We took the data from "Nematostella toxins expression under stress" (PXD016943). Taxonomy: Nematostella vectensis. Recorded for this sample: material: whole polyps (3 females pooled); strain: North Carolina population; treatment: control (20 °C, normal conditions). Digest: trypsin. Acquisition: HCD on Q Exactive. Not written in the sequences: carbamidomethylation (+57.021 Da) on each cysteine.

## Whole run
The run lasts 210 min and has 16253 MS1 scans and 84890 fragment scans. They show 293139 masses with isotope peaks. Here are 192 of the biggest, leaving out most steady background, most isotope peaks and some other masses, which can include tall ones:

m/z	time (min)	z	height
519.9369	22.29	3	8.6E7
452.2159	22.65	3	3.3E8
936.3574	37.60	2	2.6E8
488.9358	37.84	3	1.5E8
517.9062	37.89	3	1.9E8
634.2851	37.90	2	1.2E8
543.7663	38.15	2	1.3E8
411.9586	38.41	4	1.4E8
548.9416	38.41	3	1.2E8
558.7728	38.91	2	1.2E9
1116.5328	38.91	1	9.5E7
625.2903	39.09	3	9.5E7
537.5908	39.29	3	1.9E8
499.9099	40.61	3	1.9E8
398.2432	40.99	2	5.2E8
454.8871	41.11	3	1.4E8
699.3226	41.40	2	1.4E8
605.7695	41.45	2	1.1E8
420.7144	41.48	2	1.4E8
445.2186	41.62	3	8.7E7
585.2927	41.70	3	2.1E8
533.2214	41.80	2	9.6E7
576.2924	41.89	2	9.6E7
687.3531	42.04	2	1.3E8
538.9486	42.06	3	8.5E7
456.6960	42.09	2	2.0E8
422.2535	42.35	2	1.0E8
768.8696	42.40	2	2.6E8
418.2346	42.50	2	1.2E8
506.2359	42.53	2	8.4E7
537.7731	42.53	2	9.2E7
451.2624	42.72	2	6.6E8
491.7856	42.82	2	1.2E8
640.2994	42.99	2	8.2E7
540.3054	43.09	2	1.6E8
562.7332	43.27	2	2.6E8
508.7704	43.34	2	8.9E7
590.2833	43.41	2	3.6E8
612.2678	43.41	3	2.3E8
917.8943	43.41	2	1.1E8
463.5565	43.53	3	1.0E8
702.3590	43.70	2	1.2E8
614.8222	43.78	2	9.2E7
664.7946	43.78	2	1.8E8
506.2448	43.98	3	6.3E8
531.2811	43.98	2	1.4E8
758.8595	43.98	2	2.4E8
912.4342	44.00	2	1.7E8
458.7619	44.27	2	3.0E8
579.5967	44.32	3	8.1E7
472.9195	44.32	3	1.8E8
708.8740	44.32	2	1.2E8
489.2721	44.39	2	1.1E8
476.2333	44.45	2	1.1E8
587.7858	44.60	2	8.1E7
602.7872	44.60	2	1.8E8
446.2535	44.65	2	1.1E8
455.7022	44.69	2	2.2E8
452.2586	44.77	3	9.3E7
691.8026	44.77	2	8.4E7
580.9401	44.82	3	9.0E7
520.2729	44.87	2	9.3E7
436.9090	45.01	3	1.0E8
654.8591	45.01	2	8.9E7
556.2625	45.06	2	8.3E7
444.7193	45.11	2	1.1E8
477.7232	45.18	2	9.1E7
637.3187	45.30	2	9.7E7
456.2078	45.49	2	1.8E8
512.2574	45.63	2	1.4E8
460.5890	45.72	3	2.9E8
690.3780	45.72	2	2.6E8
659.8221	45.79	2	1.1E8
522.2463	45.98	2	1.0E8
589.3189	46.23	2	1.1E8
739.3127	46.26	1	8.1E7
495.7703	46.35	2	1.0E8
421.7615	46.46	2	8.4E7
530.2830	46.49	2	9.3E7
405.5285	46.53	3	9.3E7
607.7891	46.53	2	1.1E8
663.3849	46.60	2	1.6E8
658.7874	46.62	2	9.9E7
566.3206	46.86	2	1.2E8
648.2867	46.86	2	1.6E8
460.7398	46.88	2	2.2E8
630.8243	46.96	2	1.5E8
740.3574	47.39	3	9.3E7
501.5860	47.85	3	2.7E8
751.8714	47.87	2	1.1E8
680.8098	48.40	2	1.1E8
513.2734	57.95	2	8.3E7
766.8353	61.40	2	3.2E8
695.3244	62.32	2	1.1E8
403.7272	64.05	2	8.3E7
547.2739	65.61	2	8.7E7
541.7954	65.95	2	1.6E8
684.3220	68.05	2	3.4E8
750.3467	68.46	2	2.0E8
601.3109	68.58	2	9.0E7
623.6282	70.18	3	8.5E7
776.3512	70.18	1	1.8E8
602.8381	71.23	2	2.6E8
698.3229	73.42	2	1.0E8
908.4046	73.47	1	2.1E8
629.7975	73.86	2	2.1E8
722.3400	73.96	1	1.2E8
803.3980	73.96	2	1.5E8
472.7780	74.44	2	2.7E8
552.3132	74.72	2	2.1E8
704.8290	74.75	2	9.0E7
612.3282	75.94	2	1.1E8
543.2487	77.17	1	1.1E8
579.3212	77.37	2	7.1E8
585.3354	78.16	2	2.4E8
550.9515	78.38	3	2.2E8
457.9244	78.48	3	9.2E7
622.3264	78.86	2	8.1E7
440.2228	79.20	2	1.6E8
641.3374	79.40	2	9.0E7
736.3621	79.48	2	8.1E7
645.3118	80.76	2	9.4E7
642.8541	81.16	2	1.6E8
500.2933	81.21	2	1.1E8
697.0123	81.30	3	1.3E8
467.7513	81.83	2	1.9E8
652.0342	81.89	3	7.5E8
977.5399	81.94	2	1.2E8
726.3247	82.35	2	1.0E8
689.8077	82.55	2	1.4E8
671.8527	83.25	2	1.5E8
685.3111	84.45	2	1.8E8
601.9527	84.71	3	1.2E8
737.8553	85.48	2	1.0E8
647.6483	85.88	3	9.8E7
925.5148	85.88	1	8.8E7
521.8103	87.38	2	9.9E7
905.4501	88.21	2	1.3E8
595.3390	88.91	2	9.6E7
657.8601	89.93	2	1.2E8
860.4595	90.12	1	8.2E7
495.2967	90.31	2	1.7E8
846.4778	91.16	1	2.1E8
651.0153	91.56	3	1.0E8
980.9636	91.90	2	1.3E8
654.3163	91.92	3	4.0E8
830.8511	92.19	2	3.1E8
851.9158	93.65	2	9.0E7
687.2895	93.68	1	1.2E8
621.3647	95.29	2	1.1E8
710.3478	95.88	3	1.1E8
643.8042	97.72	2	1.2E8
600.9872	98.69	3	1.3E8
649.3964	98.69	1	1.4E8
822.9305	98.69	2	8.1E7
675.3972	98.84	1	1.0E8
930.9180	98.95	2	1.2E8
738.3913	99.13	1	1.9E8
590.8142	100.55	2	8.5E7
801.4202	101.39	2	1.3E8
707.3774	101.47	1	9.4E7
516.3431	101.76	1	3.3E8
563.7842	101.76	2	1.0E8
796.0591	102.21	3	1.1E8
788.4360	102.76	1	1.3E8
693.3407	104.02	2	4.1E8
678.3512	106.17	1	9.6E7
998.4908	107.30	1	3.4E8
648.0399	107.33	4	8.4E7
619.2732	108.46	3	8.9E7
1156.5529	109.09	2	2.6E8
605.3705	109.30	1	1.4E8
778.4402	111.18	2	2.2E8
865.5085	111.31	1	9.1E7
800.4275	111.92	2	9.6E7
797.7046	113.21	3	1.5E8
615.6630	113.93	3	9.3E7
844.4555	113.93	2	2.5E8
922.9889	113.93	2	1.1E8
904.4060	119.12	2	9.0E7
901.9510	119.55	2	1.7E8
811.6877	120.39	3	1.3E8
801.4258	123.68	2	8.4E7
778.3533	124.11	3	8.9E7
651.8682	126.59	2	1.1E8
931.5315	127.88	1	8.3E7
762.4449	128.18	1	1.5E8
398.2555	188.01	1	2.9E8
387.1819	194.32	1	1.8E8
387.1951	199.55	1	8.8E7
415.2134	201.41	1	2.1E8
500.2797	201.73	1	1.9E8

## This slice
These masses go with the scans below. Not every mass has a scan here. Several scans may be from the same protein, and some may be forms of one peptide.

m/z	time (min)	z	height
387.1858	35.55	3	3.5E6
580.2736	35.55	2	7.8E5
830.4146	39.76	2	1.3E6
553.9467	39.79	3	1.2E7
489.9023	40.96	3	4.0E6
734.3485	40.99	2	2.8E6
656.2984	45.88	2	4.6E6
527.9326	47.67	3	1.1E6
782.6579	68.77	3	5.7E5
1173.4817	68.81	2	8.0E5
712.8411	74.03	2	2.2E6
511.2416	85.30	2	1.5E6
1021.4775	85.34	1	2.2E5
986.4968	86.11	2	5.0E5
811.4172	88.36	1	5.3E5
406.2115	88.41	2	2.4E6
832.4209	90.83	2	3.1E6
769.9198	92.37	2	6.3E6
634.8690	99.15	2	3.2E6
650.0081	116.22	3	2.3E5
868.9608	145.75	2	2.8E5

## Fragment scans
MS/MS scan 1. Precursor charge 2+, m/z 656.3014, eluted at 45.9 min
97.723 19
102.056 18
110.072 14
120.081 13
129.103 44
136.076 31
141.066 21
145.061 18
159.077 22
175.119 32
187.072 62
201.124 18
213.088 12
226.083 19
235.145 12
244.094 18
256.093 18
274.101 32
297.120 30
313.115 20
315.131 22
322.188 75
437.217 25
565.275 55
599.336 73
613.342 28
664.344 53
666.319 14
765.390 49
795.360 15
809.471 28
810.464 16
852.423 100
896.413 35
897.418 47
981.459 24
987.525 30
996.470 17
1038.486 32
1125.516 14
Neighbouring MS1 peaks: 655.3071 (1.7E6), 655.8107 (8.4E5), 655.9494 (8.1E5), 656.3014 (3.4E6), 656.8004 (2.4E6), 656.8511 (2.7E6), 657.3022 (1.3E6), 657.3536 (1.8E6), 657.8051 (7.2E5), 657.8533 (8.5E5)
Interpretation: ADSGESTVQDFR
Match confidence: 0.99
Marked peaks: y7 = 852.423; y2 = 322.188; b2 = 187.072; y4 = 565.275; y5 = 664.344; y6 = 765.390; b3 = 274.101; y9 = 1038.486; y1 = 175.119; y3 = 437.217; y8 = 981.459; a2 = 159.077; b4-H2O = 313.115; internal QD = 244.094; b3-H2O = 256.093; internal TV = 201.124; internal SG = 145.061; imm E = 102.056; y10 = 1125.516; imm F = 120.081

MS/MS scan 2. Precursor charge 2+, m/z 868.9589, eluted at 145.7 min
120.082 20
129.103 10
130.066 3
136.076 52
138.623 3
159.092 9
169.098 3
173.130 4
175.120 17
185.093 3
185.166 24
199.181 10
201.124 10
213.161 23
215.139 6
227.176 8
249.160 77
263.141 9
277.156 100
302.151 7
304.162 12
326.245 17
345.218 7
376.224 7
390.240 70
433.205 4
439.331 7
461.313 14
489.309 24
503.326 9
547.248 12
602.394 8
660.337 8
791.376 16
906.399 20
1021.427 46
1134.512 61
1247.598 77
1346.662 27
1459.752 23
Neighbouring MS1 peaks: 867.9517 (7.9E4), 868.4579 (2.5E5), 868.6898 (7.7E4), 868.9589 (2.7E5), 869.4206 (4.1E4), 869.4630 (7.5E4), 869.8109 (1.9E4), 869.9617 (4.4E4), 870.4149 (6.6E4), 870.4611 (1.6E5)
Interpretation: YILVLIDDMLNEER at M+1
Match confidence: 0.99
Marked peaks: b2 = 277.156; y10 = 1247.598; a2 = 249.160; b3 = 390.240; y9 = 1134.512; imm Y = 136.076; y8 = 1021.427; y11 = 1346.662; b4 = 489.309; internal LV-CO = 185.166; internal LV = 213.161; y12 = 1459.752; y7 = 906.399; internal ILV = 326.245; y1 = 175.120; y6 = 791.376; a4 = 461.313; y4 = 547.248; y2 = 304.162; internal IL-CO = 199.181; y5 = 660.337; b5 = 602.394; internal IL = 227.176; internal ILVL = 439.331; y3 = 433.205

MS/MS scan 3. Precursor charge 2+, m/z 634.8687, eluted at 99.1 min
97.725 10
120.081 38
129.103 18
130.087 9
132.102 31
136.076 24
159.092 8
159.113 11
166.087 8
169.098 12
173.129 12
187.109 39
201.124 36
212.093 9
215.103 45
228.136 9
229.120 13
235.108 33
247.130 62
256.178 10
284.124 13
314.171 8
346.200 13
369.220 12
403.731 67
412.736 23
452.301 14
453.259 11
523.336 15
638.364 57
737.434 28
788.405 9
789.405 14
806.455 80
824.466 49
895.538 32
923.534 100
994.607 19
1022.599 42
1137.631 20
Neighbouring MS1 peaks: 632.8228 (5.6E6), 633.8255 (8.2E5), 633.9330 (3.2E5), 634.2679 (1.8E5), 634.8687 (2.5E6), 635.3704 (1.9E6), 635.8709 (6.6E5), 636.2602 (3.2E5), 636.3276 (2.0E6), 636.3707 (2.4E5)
Interpretation: none found

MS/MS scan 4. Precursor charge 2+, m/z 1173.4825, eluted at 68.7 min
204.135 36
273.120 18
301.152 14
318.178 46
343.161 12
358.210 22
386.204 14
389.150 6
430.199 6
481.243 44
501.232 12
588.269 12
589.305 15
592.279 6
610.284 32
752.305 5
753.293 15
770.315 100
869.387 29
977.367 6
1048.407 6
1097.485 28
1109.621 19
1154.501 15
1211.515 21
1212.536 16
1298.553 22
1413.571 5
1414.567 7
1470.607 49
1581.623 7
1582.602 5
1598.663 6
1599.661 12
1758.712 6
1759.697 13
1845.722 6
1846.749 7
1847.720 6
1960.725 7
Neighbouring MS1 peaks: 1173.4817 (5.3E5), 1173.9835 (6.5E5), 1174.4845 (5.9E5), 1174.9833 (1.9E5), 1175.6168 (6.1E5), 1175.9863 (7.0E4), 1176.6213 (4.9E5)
Interpretation: ASGGIDSCQGDSGGPMVCEYNGK
Match confidence: 0.99
Marked peaks: y6 = 770.315; y14 = 1470.607; y3 = 318.178; y4 = 481.243; y2 = 204.135; y5 = 610.284; y7 = 869.387; y9 = 1097.485; a5 = 358.210; y12 = 1298.553; y11 = 1211.515; b4 = 273.120; y10 = 1154.501; y6-NH3 = 753.293; y3-NH3 = 301.152; b5 = 386.204; b6 = 501.232; b7 = 588.269; internal GGID = 343.161; y15-NH3 = 1581.623; y13 isotope = 1414.567; y16 = 1758.712; y5-H2O = 592.279; b11 = 1048.407; b19-H2O = 1847.720; y15 = 1598.663; y17 = 1845.722; internal VCE = 389.150; y6-H2O = 752.305; y13 = 1413.571

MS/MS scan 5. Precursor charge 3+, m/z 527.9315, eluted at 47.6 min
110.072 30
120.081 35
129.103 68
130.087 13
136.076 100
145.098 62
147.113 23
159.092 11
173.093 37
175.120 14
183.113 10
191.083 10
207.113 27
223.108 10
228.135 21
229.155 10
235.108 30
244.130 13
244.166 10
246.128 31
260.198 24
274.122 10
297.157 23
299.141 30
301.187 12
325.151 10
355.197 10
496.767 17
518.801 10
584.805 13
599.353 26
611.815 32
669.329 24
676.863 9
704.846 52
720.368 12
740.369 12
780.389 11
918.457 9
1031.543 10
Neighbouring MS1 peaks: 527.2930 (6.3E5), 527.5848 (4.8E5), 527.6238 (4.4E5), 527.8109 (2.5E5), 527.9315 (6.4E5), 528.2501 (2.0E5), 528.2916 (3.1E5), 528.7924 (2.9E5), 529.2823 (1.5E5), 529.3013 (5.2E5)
Interpretation: TAADTEGFLSAGERR at M+1
Match confidence: 0.90
Marked peaks: a2 = 145.098; y13++ = 704.846; b2 = 173.093; imm F = 120.081; y11++ = 611.815; y12++ = 669.329; y9++ = 496.767; y1 = 175.120; b3 = 244.130; y14++ = 740.369

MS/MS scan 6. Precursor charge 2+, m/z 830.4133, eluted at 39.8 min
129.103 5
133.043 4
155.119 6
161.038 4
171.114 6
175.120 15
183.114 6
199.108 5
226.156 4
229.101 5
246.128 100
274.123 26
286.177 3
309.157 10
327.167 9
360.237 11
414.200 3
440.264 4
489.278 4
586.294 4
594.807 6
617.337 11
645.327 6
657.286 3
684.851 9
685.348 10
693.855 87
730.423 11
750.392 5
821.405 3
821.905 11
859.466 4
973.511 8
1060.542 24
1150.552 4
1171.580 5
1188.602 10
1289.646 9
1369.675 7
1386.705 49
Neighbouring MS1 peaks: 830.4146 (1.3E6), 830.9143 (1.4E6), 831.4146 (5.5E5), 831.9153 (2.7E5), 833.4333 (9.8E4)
Interpretation: CLPTQSNEIQEGKR
Match confidence: 0.99
Marked peaks: a2 = 246.128; y12++ = 693.855; y12 = 1386.705; b2 = 274.123; y9 = 1060.542; y1 = 175.120; p-NH3++ = 821.905; y5 = 617.337; y6 = 730.423; y3 = 360.237; y12-NH3++ = 685.348; y10 = 1188.602; internal PTQ-H2O = 309.157; internal PTQ = 327.167; y11 = 1289.646; y12-H2O++ = 684.851; y8 = 973.511; y12-NH3 = 1369.675; y10++ = 594.807; y11++ = 645.327; internal PT-CO = 171.114; y13++ = 750.392; internal PT = 199.108; y10-NH3 = 1171.580; y4 = 489.278; y7 = 859.466; y10-NH3++ = 586.294; a1 = 133.043; internal PTQSNE = 657.286; p-H2O++ = 821.405; internal PTQS = 414.200

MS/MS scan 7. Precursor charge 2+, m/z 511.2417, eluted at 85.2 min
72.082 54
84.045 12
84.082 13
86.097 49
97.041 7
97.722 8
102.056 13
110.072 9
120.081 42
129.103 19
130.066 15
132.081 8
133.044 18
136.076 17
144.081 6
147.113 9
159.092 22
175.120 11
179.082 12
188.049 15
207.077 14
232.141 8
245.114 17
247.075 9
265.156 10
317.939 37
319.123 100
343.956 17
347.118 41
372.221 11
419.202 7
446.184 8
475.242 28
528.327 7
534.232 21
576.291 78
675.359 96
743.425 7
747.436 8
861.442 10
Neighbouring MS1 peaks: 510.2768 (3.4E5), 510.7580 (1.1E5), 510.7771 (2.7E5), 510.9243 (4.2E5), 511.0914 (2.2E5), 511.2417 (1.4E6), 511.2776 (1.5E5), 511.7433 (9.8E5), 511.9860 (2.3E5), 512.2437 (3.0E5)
Interpretation: CWVTGWGR
Match confidence: 0.99
Marked peaks: a2 = 319.123; y6 = 675.359; y5 = 576.291; imm V = 72.082; b2 = 347.118; y4 = 475.242; imm W = 159.092; a1 = 133.044; y1 = 175.120; y7 = 861.442; b3 = 446.184; y2 = 232.141

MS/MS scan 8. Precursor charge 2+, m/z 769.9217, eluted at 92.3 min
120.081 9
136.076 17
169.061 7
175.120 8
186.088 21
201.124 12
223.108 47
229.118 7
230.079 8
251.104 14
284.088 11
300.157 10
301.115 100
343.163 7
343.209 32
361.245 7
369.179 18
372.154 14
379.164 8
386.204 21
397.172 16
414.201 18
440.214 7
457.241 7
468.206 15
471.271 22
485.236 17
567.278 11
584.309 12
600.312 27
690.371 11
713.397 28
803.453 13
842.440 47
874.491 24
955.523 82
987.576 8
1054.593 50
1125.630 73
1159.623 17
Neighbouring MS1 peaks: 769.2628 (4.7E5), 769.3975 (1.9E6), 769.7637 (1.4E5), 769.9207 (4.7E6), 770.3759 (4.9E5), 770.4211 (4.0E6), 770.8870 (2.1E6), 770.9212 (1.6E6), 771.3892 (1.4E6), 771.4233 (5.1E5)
Interpretation: ANDIAVIELEQPAR
Match confidence: 0.98
Marked peaks: b3 = 301.115; y8 = 955.523; y10 = 1125.630; y9 = 1054.593; y7 = 842.440; y3 = 343.209; y6 = 713.397; y5 = 600.312; y4 = 471.271; b2 = 186.088; a4 = 386.204; b4 = 414.201; b5 = 485.236; b4-NH3 = 397.172; b5-NH3 = 468.206; internal DI-CO = 201.124; b6 = 584.309; b6-NH3 = 567.278; b3-NH3 = 284.088; internal DIA = 300.157; y1 = 175.120; internal ND = 230.079; a5 = 457.241; b2-NH3 = 169.061; internal DI = 229.118; internal NDI = 343.163

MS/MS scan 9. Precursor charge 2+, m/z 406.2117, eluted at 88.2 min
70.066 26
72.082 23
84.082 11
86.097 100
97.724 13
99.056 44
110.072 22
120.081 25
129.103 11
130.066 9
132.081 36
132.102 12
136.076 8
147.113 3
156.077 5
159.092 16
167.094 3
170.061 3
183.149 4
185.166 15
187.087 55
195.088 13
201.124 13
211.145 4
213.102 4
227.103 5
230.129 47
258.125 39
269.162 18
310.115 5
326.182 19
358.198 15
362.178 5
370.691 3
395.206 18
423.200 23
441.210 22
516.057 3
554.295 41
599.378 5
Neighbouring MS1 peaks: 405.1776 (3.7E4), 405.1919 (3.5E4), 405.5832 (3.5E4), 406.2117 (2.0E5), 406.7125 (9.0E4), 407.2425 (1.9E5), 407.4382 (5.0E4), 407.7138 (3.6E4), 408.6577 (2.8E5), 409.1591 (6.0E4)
Interpretation: AWLDGHI
Match confidence: 0.99
Marked peaks: imm L/I = 86.097; a2 = 230.129; y5 = 554.295; b2 = 258.125; y4-H2O = 423.200; y4 = 441.210; imm H = 110.072; y3 = 326.182; y2 = 269.162; imm W = 159.092; internal GH = 195.088; y1 = 132.102; internal DGH = 310.115; internal GH-CO = 167.094; y6++ = 370.691

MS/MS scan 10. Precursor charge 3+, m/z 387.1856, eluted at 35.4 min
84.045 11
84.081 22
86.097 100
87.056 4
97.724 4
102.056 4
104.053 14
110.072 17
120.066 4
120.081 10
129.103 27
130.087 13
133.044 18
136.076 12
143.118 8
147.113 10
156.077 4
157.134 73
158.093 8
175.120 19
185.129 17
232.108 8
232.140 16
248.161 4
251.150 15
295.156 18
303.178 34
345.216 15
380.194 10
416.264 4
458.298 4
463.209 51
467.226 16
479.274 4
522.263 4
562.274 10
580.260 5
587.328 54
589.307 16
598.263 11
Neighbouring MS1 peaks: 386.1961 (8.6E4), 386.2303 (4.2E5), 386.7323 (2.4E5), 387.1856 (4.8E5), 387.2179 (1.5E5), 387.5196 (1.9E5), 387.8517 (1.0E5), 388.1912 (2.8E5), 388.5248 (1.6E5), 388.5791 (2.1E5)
Interpretation: LHESMVCAGR
Match confidence: 0.99
Marked peaks: imm L/I = 86.097; y4 = 463.209; y3 = 303.178; y1 = 175.120; imm C(cam) = 133.044; imm H = 110.072; b4 = 467.226; y2 = 232.140; b2 = 251.150; imm M = 104.053; imm E-H2O = 84.045; b5 = 598.263; y5 = 562.274; b3 = 380.194; y1-NH3 = 158.093; y4++ = 232.108; b5-H2O = 580.260; imm E = 102.056

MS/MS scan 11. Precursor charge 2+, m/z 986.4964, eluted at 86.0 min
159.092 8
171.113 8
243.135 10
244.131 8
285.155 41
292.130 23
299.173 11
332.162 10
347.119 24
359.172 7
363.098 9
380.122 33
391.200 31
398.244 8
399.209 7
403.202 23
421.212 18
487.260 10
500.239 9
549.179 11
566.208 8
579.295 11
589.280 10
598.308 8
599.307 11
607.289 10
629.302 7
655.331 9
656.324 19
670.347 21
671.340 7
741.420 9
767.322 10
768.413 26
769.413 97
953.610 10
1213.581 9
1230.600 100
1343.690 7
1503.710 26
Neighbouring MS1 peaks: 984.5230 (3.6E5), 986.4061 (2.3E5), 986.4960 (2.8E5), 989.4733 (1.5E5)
Interpretation: AVNLACLPTQSNEIQEGK
Match confidence: 0.90
Marked peaks: y11 = 1230.600; b3 = 285.155; y13 = 1503.710; internal NLA = 299.173; y11-NH3++ = 607.289; y11-NH3 = 1213.581; internal EIQE = 500.239; b2 = 171.113; b4 = 398.244; y12 = 1343.690; b6 = 629.302

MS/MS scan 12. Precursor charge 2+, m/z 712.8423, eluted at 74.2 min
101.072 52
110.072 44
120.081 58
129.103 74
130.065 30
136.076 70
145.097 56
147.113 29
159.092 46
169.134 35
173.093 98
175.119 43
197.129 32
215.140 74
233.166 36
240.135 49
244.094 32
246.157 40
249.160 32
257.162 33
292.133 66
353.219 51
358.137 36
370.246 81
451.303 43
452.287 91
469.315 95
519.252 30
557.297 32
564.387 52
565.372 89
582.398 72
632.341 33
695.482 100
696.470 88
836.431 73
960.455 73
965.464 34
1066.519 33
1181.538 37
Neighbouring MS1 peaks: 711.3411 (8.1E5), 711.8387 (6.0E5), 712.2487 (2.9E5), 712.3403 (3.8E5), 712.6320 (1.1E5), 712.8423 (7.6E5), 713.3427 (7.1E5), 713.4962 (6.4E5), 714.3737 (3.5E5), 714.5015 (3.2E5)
Interpretation: TAADTEGFLSAGER
Match confidence: 0.99
Marked peaks: b2 = 173.093; y8 = 836.431; imm F = 120.081; a2 = 145.097; y1 = 175.119; y11 = 1181.538; y9 = 965.464; y10 = 1066.519; y6 = 632.341; y5 = 519.252

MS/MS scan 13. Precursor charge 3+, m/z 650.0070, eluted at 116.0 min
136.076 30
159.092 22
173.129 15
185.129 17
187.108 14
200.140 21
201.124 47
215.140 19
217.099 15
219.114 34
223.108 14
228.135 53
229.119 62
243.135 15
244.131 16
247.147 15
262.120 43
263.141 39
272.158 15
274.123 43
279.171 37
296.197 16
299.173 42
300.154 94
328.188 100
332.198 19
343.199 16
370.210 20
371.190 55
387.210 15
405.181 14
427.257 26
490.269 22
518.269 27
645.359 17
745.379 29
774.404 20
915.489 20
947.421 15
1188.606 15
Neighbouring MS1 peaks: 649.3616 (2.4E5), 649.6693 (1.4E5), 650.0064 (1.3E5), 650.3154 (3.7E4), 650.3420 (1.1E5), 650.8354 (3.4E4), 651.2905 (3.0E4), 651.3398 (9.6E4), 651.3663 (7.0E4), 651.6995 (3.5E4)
Interpretation: FNLEGVVSWGIGCARPGK at M+1
Match confidence: 0.60
Marked peaks: b2 = 262.120; y7 = 745.379; imm W = 159.092; y9 = 915.489; y11 = 1188.606; y2-NH3 = 187.108

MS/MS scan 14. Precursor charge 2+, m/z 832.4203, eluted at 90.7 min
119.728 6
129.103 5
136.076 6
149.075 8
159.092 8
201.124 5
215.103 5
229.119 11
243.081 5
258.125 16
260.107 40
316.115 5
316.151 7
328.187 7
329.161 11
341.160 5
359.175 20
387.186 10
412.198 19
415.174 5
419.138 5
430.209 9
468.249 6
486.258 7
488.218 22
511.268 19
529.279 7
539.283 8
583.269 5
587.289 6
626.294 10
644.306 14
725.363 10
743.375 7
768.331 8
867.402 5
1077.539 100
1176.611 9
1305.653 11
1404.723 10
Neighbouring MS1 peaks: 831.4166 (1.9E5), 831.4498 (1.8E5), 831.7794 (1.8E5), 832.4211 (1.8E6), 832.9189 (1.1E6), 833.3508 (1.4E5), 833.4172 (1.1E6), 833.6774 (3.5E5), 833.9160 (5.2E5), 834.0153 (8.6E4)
Interpretation: MQVEVPIVSASTCSR
Match confidence: 0.90
Marked peaks: y10 = 1077.539; b2 = 260.107; b4 = 488.218; b3 = 359.175; internal VE = 229.119; y12 = 1305.653; y13 = 1404.723; y11 = 1176.611; y7 = 768.331; internal VEV = 328.187; b5 = 587.289; y8 = 867.402; b2-NH3 = 243.081; internal VE-CO = 201.124

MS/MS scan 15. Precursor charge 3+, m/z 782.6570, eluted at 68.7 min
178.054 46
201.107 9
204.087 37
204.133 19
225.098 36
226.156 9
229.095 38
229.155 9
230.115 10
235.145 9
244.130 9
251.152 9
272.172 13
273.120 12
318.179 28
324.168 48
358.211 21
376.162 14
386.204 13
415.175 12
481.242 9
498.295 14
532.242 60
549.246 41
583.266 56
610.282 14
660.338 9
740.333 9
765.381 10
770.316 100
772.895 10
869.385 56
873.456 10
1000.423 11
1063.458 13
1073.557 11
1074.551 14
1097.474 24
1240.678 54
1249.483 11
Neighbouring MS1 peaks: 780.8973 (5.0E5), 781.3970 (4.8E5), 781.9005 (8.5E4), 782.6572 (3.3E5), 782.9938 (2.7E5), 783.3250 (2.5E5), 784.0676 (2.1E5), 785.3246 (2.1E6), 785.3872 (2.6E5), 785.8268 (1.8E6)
The same neutral mass as scan 4, in a different charge state and at about the same time. The peaks in common include that scan's b5, y2, y3, y4, y5, y6, y7 and y9.
Interpretation: ASGGIDSCQGDSGGPMVCEYNGK
Match confidence: 0.90
Marked peaks: y6 = 770.316; y7 = 869.385; y9++ = 549.246; y3 = 318.179; y9 = 1097.474; a5 = 358.211; y2 = 204.133; y5 = 610.282; b5 = 386.204; b4 = 273.120; b14 = 1249.483; y8 = 1000.423; y4 = 481.242

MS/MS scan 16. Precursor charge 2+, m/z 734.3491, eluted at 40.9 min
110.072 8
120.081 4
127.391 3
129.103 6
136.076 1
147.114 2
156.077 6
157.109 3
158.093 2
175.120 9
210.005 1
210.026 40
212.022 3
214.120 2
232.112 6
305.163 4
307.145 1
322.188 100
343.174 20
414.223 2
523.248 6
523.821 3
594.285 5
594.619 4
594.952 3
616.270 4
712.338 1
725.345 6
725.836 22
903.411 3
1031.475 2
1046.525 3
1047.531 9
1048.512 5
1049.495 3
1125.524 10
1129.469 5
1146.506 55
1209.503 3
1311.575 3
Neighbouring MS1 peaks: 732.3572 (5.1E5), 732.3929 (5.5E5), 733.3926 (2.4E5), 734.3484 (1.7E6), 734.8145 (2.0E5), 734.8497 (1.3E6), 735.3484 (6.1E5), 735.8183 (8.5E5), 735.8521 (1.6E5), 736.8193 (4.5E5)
Compared with scan 1, the neutral mass is about 156.10 Da heavier. Shared peaks include that scan's y1, y2 and y10. Moved by the same mass: that scan's b2 to 343.174 (b3 here).
Interpretation: RADSGESTVQDFR
Match confidence: 0.99
Marked peaks: y2 = 322.188; b11 = 1146.506; p-NH3++ = 725.836; b3 = 343.174; y10 = 1125.524; y1 = 175.120; p-H2O++ = 725.345; b11-NH3 = 1129.469; b6 = 616.270; imm F = 120.081; y2-NH3 = 305.163; b9 = 903.411; y1-H2O = 157.109; y12 = 1311.575; y1-NH3 = 158.093; b10 = 1031.475

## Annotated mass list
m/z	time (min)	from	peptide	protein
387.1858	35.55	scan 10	LHESMVCAGR	Peptidase S1 domain-containing protein (A7SWQ5)
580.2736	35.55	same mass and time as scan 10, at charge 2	LHESMVCAGR	Peptidase S1 domain-containing protein (A7SWQ5)
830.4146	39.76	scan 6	CLPTQSNEIQEGKR	Peptidase S1 domain-containing protein (A7SWQ5)
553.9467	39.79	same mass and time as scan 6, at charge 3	CLPTQSNEIQEGKR	Peptidase S1 domain-containing protein (A7SWQ5)
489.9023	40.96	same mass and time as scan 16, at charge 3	RADSGESTVQDFR	Peptidase S1 domain-containing protein (A7SWQ5)
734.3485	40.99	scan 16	RADSGESTVQDFR	Peptidase S1 domain-containing protein (A7SWQ5)
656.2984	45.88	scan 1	ADSGESTVQDFR	Peptidase S1 domain-containing protein (A7SWQ5)
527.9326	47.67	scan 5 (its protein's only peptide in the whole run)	TAADTEGFLSAGERR at M+1	Uncharacterized protein (A7RV51) (rests on one peptide)
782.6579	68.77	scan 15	ASGGIDSCQGDSGGPMVCEYNGK	Peptidase S1 domain-containing protein (A7SWQ5)
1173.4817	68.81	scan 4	ASGGIDSCQGDSGGPMVCEYNGK	Peptidase S1 domain-containing protein (A7SWQ5)
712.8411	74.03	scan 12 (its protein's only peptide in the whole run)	TAADTEGFLSAGER	Uncharacterized protein (A7RV51) (rests on one peptide)
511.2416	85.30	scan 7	CWVTGWGR	Peptidase S1 domain-containing protein (A7SWQ5)
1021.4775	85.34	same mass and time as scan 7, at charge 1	CWVTGWGR	Peptidase S1 domain-containing protein (A7SWQ5)
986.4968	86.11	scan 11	AVNLACLPTQSNEIQEGK	Peptidase S1 domain-containing protein (A7SWQ5)
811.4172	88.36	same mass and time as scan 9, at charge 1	AWLDGHI	Peptidase S1 domain-containing protein (A7SWQ5)
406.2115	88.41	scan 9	AWLDGHI	Peptidase S1 domain-containing protein (A7SWQ5)
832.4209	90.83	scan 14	MQVEVPIVSASTCSR	Peptidase S1 domain-containing protein (A7SWQ5)
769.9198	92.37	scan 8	ANDIAVIELEQPAR	Peptidase S1 domain-containing protein (A7SWQ5)
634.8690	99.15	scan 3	unassigned	-
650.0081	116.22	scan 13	FNLEGVVSWGIGCARPGK at M+1 (uncertain)	a variant or close relative of Peptidase S1 domain-containing protein (A7SWQ5), if the peptide is right
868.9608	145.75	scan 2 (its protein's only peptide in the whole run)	YILVLIDDMLNEER at M+1	V-type proton ATPase subunit H (A7S0D1) (rests on one peptide)

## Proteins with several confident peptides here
- Scans 1, 4, 6, 7, 8, 9, 10, 11, 14, 15 and 16: 10 peptides of Peptidase S1 domain-containing protein (NEMVEDRAFT_v1g218669, A7SWQ5). These scans cover residues 67-79, 96-109, 113-139, 151-165, 170-202 and 232-238 of its 239 residues. Scan 13 may belong here too.
- Scans 5 and 12: 2 peptides of Uncharacterized protein (NEMVEDRAFT_v1g240898, A7RV51). These scans cover residues 337-351 of its 794 residues.